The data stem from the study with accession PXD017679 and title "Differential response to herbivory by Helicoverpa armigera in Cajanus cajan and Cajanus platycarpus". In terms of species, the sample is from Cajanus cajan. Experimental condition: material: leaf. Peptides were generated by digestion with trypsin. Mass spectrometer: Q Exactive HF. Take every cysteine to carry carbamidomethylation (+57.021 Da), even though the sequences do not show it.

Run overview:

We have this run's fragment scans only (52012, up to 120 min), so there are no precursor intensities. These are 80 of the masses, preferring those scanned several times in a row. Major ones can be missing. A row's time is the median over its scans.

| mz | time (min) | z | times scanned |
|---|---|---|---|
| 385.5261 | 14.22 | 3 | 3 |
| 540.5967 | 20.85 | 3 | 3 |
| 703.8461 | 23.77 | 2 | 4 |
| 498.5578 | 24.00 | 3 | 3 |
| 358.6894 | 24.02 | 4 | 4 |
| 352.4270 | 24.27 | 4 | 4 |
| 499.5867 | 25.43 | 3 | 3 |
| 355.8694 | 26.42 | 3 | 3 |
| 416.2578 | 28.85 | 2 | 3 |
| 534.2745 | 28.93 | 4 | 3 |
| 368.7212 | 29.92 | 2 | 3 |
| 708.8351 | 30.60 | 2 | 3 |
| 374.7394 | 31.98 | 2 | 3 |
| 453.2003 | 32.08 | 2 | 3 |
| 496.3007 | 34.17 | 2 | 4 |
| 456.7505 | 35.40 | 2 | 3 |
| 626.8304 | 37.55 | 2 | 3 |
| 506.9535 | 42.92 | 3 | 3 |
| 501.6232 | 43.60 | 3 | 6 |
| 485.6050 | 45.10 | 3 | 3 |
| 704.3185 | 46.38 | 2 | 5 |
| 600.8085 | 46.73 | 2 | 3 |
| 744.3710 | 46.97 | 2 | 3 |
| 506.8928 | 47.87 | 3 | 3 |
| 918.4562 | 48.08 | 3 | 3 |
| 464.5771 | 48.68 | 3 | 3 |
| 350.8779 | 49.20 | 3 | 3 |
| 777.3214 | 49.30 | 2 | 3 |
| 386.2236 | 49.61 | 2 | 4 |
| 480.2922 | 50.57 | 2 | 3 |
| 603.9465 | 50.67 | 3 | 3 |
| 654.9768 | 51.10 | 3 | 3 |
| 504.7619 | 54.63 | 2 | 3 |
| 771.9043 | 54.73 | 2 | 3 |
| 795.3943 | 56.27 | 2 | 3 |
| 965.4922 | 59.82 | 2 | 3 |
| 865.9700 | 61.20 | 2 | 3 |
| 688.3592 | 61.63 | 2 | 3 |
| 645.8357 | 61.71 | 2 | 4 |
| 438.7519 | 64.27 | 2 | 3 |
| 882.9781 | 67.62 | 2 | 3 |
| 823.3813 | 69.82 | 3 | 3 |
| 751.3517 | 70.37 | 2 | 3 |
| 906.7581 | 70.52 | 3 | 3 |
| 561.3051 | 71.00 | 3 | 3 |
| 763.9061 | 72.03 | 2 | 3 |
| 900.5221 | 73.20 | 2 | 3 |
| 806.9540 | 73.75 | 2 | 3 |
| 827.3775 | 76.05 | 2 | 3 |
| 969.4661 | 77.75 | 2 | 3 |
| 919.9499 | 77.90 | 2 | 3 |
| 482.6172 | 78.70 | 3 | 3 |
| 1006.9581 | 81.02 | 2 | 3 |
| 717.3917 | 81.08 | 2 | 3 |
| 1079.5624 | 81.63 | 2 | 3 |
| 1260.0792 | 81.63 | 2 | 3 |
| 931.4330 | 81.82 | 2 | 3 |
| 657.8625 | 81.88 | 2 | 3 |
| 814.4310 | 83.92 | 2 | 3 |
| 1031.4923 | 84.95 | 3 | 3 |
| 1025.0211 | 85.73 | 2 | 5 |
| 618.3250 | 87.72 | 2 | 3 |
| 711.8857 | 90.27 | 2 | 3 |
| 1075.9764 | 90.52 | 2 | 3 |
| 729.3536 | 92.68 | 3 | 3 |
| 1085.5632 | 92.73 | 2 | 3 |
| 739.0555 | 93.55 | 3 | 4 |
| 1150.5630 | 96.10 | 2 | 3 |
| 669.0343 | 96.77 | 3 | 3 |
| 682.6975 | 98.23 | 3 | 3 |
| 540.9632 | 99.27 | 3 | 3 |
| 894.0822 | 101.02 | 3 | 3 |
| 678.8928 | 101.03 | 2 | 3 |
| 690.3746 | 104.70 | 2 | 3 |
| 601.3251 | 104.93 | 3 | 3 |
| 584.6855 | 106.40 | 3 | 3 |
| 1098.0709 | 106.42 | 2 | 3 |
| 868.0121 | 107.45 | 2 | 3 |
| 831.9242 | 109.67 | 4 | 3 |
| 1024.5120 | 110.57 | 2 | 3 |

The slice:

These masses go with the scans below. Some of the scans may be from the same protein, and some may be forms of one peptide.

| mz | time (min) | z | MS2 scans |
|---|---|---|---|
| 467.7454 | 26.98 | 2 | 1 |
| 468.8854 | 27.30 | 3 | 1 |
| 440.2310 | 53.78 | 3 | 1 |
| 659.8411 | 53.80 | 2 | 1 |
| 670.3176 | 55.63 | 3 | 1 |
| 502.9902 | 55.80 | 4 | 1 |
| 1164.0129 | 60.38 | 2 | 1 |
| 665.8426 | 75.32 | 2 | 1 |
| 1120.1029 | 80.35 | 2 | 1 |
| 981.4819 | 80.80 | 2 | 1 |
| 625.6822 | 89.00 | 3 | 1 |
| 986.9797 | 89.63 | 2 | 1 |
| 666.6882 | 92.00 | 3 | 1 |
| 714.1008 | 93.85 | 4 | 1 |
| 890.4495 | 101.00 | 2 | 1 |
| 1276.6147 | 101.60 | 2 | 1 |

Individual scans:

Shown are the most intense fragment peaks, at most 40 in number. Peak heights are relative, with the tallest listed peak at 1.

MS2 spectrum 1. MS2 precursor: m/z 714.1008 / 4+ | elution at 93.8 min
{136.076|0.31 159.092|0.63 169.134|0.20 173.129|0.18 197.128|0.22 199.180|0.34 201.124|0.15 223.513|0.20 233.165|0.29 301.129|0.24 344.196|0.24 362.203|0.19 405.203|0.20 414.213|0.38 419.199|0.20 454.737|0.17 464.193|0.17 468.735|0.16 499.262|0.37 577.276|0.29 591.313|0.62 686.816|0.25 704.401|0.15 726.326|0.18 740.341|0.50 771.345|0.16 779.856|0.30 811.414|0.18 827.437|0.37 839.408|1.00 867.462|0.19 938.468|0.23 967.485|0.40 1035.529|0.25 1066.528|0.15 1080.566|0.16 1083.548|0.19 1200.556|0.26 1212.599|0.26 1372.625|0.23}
Peptide call: IYHYYVPVFLWCEQQISQHQSK
Conf.: firm
Assigned peaks: 136.076 = imm(Y); 159.092 = imm(W); 169.134 = internal VP-CO; 173.129 = internal IS-CO; 197.128 = internal VP; 201.124 = internal IS; 301.129 = internal YH; 344.196 = y3-H2O; 362.203 = y3; 414.213 = b3; 464.193 = internal YHY; 468.735 = b7++; 499.262 = y4; 577.276 = b4; 686.816 = y11++; 740.341 = b5; 771.345 = y12-NH3++; 779.856 = y12++; 811.414 = a6; 827.437 = y7; 839.408 = b6; 938.468 = y8-NH3; 1035.529 = b8; 1066.528 = y9-NH3; 1083.548 = y9; 1212.599 = y10; 1372.625 = y11

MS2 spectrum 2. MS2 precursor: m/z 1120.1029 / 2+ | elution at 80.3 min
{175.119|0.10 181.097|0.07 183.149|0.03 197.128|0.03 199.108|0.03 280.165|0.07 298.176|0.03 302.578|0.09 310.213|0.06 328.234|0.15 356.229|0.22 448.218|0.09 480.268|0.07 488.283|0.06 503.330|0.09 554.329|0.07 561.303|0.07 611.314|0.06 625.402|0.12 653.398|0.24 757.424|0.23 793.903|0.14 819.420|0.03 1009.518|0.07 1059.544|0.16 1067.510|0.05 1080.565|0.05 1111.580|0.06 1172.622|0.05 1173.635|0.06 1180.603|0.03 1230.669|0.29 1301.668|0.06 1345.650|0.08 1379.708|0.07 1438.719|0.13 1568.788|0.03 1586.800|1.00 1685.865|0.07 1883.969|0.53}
Peptide call: no confident match

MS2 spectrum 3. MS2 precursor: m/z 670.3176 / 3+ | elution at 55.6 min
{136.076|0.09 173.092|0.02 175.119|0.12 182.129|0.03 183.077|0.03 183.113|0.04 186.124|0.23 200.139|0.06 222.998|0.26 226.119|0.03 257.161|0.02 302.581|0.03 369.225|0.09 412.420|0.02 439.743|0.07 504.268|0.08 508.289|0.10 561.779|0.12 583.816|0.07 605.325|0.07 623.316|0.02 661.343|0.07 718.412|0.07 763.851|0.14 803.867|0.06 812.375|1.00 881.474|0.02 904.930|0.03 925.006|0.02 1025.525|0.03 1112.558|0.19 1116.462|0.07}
Peptide call: EAGKPGMTDDEVRDFVSR
Conf.: firm
Assigned peaks: 173.092 = a2; 175.119 = y1; 183.077 = b2-H2O; 186.124 = internal GK; 257.161 = internal AGK; 439.743 = y7++; 504.268 = y8++; 508.289 = y4; 561.779 = y9++; 623.316 = y5; 763.851 = y13++; 803.867 = y14-NH3++; 812.375 = y14++; 904.930 = y16++
Apparently also in the isolation window: QVSGSYITLSER, charge 2, m/z 670.35; its peaks: 605.325 = y5; 718.412 = y6; 881.474 = y7; 1025.525 = y9; 1112.558 = y10

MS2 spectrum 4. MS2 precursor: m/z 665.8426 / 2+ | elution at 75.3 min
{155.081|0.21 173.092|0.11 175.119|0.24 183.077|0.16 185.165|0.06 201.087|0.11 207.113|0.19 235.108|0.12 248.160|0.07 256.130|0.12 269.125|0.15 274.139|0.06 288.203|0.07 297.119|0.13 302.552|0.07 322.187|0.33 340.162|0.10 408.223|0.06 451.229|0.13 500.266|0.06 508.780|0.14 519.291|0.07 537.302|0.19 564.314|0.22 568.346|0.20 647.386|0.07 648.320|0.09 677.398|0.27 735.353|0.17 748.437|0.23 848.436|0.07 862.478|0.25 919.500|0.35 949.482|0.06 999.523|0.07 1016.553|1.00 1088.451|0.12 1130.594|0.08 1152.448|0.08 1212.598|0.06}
Peptide call: EANPGNALLEFR
Conf.: firm
Assigned peaks: 155.081 = internal PG; 173.092 = a2; 175.119 = y1; 183.077 = b2-H2O; 201.087 = b2; 269.125 = internal NPG; 297.119 = b3-H2O; 322.187 = y2; 340.162 = internal ANPG; 451.229 = y3; 500.266 = y9-NH3++; 508.780 = y9++; 564.314 = y4; 677.398 = y5; 748.437 = y6; 862.478 = y7; 919.500 = y8; 999.523 = y9-NH3; 1016.553 = y9; 1130.594 = y10
Apparently also in the isolation window: SFFTISGEVDTK, charge 2, m/z 665.83; its peaks: 235.108 = b2; 248.160 = y2; 648.320 = y6; 735.353 = y7; 848.436 = y8; 949.482 = y9

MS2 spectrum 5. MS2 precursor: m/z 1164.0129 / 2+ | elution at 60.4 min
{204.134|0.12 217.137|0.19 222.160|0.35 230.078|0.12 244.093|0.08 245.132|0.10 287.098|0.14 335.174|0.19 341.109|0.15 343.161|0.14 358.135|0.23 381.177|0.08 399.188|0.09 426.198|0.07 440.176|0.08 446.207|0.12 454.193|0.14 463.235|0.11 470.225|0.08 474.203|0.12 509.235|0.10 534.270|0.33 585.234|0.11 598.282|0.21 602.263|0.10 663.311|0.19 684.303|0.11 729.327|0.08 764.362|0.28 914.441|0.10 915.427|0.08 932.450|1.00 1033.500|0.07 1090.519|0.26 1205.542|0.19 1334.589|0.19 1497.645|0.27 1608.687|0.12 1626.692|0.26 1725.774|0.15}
Peptide call: MLNDGAVEYEDGTPATEAQMGK
Conf.: firm
Assigned peaks: 204.134 = y2; 217.137 = a2; 230.078 = internal ND; 244.093 = internal DGA; 245.132 = b2; 287.098 = internal NDG; 335.174 = y3; 343.161 = internal LND; 358.135 = internal NDGA; 399.188 = internal PATE; 446.207 = y4-NH3; 463.235 = y4; 470.225 = internal PATEA; 474.203 = b4; 534.270 = y5; 585.234 = b6-NH3; 598.282 = internal PATEAQ; 602.263 = b6; 663.311 = y6; 684.303 = b7-NH3; 764.362 = y7; 914.441 = y9-H2O; 915.427 = y9-NH3; 932.450 = y9; 1033.500 = y10; 1090.519 = y11; 1205.542 = y12; 1334.589 = y13; 1497.645 = y14; 1608.687 = y15-H2O; 1626.692 = y15; 1725.774 = y16

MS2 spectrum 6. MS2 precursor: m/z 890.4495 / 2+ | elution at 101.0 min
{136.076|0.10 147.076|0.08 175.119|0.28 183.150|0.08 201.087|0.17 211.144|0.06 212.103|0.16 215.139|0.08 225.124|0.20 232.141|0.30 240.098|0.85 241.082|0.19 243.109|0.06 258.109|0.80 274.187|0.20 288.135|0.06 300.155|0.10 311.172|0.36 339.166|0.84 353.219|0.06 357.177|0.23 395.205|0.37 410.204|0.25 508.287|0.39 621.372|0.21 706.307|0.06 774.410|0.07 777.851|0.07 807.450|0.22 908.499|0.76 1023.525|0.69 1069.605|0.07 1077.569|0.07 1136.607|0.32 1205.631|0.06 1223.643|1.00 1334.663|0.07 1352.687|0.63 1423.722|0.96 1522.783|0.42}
Peptide call: EQVAESIDTWLLYGR
Conf.: firm
Assigned peaks: 136.076 = imm(Y); 175.119 = y1; 201.087 = internal AE; 232.141 = y2; 240.098 = b2-H2O; 241.082 = b2-NH3; 258.109 = b2; 288.135 = internal TW; 300.155 = internal VAE; 339.166 = b3-H2O; 357.177 = b3; 395.205 = y3; 410.204 = b4-H2O; 508.287 = y4; 621.372 = y5; 807.450 = y6; 908.499 = y7; 1023.525 = y8; 1136.607 = y9; 1205.631 = y10-H2O; 1223.643 = y10; 1334.663 = y11-H2O; 1352.687 = y11; 1423.722 = y12; 1522.783 = y13

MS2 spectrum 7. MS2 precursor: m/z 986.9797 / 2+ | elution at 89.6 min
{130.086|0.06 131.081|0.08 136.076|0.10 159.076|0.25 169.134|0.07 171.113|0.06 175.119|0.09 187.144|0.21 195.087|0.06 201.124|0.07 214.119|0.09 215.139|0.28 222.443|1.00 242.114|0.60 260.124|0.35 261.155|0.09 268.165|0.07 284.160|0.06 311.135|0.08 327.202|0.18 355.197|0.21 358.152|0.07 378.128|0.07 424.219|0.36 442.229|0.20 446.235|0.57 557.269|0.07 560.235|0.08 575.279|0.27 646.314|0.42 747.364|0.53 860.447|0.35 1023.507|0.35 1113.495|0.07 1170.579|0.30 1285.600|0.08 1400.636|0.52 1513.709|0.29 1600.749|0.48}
Peptide call: SATISIDDFYLTAEGQNK
Conf.: firm
Assigned peaks: 130.086 = y1-NH3; 131.081 = a2; 136.076 = imm(Y); 159.076 = b2; 187.144 = internal TI-CO; 201.124 = internal IS; 215.139 = internal TI; 242.114 = b3-H2O; 260.124 = b3; 261.155 = y2; 355.197 = b4-H2O; 378.128 = internal DDF; 442.229 = b5-H2O; 446.235 = y4; 557.269 = y5-H2O; 575.279 = y5; 646.314 = y6; 747.364 = y7; 860.447 = y8; 1023.507 = y9; 1170.579 = y10; 1285.600 = y11; 1400.636 = y12; 1513.709 = y13; 1600.749 = y14

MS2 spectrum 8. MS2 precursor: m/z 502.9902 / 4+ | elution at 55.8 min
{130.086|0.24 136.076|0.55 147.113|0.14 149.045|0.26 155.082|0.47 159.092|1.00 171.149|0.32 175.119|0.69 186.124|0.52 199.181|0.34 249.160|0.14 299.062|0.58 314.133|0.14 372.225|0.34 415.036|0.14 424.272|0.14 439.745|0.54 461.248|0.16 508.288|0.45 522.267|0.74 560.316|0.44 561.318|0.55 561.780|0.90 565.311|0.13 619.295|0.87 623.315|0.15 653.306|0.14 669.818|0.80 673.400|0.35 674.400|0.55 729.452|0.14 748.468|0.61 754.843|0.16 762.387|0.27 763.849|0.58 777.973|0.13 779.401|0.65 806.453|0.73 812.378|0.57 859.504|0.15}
The same neutral mass as scan 3, in a different charge state and at about the same time. The peaks in common include scan 3's y1, y4, y5, y7++, y9++, y13++ and y14++.
Peptide call: EAGKPGMTDDEVRDFVSR
Conf.: firm
Assigned peaks: 155.082 = internal PG; 175.119 = y1; 186.124 = internal GK; 439.745 = y7++; 508.288 = y4; 522.267 = b6-H2O; 561.780 = y9++; 619.295 = y10++; 623.315 = y5; 653.306 = b7-H2O; 669.818 = y11++; 754.843 = y13-H2O++; 762.387 = y6-NH3; 763.849 = y13++; 812.378 = y14++

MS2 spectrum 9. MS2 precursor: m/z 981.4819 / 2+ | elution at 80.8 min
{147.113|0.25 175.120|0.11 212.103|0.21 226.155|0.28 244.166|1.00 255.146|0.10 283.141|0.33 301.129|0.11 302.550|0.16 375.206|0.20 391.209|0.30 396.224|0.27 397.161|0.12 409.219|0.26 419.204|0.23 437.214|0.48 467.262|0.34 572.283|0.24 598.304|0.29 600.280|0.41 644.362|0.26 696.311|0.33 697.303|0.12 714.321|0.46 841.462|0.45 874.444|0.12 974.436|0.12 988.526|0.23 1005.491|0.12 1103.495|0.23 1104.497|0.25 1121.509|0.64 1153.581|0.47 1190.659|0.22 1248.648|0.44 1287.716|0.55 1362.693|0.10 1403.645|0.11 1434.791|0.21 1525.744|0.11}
Peptide call: EGLHYNPYFPGGAIAMPK
Conf.: firm
Assigned peaks: 147.113 = y1; 212.103 = internal NP; 226.155 = y2-H2O; 244.166 = y2; 283.141 = internal PGGA; 301.129 = internal HY; 375.206 = y3; 396.224 = internal PGGAI; 409.219 = a4; 419.204 = b4-H2O; 437.214 = b4; 467.262 = internal PGGAIA; 572.283 = a5; 600.280 = b5; 696.311 = b6-H2O; 697.303 = b6-NH3; 714.321 = b6; 841.462 = y9; 974.436 = b8; 988.526 = y10; 1103.495 = b9-H2O; 1104.497 = b9-H2O iso1; 1121.509 = b9; 1248.648 = y12; 1362.693 = y13; 1403.645 = b13; 1525.744 = y14

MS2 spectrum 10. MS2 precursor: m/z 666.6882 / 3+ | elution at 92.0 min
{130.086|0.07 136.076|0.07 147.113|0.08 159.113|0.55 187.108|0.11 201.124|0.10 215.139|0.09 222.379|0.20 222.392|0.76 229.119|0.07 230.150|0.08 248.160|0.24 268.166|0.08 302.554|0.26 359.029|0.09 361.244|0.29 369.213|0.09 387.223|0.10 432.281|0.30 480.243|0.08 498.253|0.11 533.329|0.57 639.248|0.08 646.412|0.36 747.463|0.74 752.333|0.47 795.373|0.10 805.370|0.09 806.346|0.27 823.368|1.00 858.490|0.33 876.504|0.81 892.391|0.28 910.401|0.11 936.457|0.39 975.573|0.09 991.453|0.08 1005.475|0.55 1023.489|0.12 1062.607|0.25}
Peptide call: not identified

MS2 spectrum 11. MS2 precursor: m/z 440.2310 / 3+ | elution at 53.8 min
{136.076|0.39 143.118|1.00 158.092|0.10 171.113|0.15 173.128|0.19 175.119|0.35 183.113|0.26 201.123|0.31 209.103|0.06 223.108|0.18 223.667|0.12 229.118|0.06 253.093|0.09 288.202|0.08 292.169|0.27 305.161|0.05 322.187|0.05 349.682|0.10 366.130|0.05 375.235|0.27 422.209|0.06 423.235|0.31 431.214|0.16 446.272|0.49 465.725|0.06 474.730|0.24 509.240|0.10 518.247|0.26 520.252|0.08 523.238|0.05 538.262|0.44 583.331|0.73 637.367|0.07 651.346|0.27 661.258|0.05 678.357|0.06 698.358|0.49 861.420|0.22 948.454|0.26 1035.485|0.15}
Peptide call: GILSSYDHASIR
Conf.: firm
Assigned peaks: 136.076 = imm(Y); 143.118 = a2; 158.092 = y1-NH3; 171.113 = b2; 173.128 = internal LS-CO; 175.119 = y1; 183.113 = internal LS-H2O; 201.123 = internal LS; 209.103 = internal HA; 253.093 = internal DH; 288.202 = y2; 292.169 = y5++; 349.682 = y6++; 366.130 = internal SYD; 375.235 = y3; 422.209 = y7-H2O++; 431.214 = y7++; 446.272 = y4; 465.725 = y8-H2O++; 474.730 = y8++; 509.240 = y9-H2O++; 518.247 = y9++; 583.331 = y5; 698.358 = y6; 861.420 = y7; 948.454 = y8; 1035.485 = y9

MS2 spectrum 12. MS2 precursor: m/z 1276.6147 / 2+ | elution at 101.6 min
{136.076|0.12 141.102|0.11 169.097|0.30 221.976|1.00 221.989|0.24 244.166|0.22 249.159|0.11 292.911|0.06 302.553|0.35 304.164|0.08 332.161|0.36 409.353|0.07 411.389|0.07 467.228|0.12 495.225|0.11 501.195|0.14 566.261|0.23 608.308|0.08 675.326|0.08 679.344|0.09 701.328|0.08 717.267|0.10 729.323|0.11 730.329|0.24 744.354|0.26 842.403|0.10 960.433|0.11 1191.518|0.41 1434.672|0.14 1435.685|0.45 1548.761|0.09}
Peptide call: YLPAYYAYLPTLYSEGPSGSDPK
Conf.: good
Assigned peaks: 136.076 = imm(Y); 244.166 = y2; 249.159 = a2; 608.308 = b5; 744.354 = y8; 842.403 = b7; 960.433 = y10; 1434.672 = y14

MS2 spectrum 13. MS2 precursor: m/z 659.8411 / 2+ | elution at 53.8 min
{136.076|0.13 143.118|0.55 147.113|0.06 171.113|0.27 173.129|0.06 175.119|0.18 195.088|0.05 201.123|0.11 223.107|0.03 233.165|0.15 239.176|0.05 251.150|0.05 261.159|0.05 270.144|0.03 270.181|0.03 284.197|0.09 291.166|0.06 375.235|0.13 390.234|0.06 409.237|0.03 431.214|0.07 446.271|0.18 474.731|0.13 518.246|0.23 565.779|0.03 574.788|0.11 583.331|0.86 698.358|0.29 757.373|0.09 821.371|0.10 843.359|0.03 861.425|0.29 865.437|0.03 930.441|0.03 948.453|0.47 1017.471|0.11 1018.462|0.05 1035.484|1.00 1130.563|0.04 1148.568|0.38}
Same neutral mass as scan 11, at another charge and at about the same time. The peaks in common include that scan's y5, y6, y7, y7++, y8, y8++, y9 and y9++.
Peptide call: GILSSYDHASIR
Conf.: firm
Assigned peaks: 136.076 = imm(Y); 143.118 = a2; 171.113 = b2; 173.129 = internal LS-CO; 175.119 = y1; 201.123 = internal LS; 284.197 = b3; 375.235 = y3; 431.214 = y7++; 446.271 = y4; 474.731 = y8++; 518.246 = y9++; 565.779 = y10-H2O++; 574.788 = y10++; 583.331 = y5; 698.358 = y6; 861.425 = y7; 930.441 = y8-H2O; 948.453 = y8; 1017.471 = y9-H2O; 1018.462 = y9-NH3; 1035.484 = y9; 1130.563 = y10-H2O; 1148.568 = y10

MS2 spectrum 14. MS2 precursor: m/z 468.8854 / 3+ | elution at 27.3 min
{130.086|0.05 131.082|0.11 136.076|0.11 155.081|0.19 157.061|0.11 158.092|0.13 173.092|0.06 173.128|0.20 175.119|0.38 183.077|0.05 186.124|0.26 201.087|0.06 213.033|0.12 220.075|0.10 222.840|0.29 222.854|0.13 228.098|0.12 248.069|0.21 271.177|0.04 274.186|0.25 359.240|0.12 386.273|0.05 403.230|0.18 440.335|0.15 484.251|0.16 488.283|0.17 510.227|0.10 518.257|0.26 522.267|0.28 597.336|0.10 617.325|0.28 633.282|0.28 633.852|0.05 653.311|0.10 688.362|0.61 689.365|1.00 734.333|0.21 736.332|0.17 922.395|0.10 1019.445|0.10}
Peptide call: EAGKPGMTDDEVR
Conf.: firm
Assigned peaks: 158.092 = y1-NH3; 173.092 = a2; 175.119 = y1; 183.077 = b2-H2O; 201.087 = b2; 274.186 = y2; 403.230 = y3; 510.227 = y9++; 518.257 = y4; 522.267 = b6-H2O; 633.282 = y5; 653.311 = b7-H2O; 734.333 = y6; 922.395 = y8; 1019.445 = y9

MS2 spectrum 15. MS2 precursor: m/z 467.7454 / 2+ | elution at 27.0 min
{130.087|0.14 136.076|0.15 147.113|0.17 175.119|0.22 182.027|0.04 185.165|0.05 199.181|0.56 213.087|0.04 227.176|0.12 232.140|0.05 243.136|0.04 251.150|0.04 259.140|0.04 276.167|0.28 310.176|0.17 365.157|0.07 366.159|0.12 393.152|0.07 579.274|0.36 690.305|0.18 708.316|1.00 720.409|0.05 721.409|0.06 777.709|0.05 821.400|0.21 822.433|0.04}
Peptide call: LLESSETR
Conf.: good
Assigned peaks: 175.119 = y1; 199.181 = a2; 227.176 = b2; 243.136 = internal LE; 259.140 = y2-NH3; 276.167 = y2; 579.274 = y5; 690.305 = y6-H2O; 708.316 = y6; 821.400 = y7

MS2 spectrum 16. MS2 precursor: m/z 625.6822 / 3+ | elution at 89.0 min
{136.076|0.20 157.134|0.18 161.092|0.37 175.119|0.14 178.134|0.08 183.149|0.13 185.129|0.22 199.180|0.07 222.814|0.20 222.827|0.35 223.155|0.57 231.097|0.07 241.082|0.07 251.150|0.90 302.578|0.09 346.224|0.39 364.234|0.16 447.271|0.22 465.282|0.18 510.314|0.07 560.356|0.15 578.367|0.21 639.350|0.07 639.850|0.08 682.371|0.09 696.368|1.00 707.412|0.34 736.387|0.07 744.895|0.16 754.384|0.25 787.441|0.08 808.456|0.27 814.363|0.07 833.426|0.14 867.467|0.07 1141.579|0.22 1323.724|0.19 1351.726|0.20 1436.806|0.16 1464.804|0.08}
Peptide call: HLLTIEIDEGRNPILAA
Conf.: firm
Assigned peaks: 157.134 = internal LA-CO; 161.092 = y2; 185.129 = internal LA; 223.155 = a2; 251.150 = b2; 346.224 = b3-H2O; 364.234 = b3; 447.271 = b4-H2O; 465.282 = b4; 560.356 = b5-H2O; 578.367 = b5; 639.350 = b11++; 639.850 = b11++ iso1; 696.368 = b12++; 707.412 = b6; 736.387 = b13-NH3++; 744.895 = b13++

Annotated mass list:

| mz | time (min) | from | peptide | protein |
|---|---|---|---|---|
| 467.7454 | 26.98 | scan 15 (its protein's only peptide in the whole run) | LLESSETR | Proteasome-associated protein ECM29 isogeny (A0A151U1U3) (rests on one peptide) |
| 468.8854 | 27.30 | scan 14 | EAGKPGMTDDEVR | D-glycerate 3-kinase, chloroplastic (A0A151SU64) |
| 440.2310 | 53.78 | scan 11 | GILSSYDHASIR | Cytochrome c domain-containing protein (A0A151QNF1) |
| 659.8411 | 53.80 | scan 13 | GILSSYDHASIR | Cytochrome c domain-containing protein (A0A151QNF1) |
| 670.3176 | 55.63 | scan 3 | EAGKPGMTDDEVRDFVSR | D-glycerate 3-kinase, chloroplastic (A0A151SU64) |
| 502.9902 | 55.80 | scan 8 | EAGKPGMTDDEVRDFVSR | D-glycerate 3-kinase, chloroplastic (A0A151SU64) |
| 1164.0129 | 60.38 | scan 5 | MLNDGAVEYEDGTPATEAQMGK | Cytochrome c domain-containing protein (A0A151QNF1) |
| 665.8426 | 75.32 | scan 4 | EANPGNALLEFR | D-glycerate 3-kinase, chloroplastic (A0A151SU64) |
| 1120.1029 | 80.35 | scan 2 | not assigned | - |
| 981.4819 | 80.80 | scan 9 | EGLHYNPYFPGGAIAMPK | Cytochrome c domain-containing protein (A0A151QNF1) |
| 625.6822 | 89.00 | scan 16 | HLLTIEIDEGRNPILAA | D-glycerate 3-kinase, chloroplastic (A0A151SU64) |
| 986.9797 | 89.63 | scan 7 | SATISIDDFYLTAEGQNK | D-glycerate 3-kinase, chloroplastic (A0A151SU64) |
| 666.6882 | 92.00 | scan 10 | not assigned | - |
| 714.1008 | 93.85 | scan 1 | IYHYYVPVFLWCEQQISQHQSK | D-glycerate 3-kinase, chloroplastic (A0A151SU64) |
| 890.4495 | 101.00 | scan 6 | EQVAESIDTWLLYGR | D-glycerate 3-kinase, chloroplastic (A0A151SU64) |
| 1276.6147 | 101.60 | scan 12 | YLPAYYAYLPTLYSEGPSGSDPK | D-glycerate 3-kinase, chloroplastic (A0A151SU64) |

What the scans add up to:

- Scans 1, 3, 4, 6, 7, 8, 12, 14 and 16: 8 peptides of D-glycerate 3-kinase, chloroplastic (KK1_013745, A0A151SU64). These scans cover residues 116-130, 151-172, 212-229, 232-243 and 372-429 of its 429 residues.
- Scans 5, 9, 11 and 13: 3 peptides of Cytochrome c domain-containing protein (KK1_047723, A0A151QNF1). These scans cover residues 82-93 and 211-250 of its 307 residues.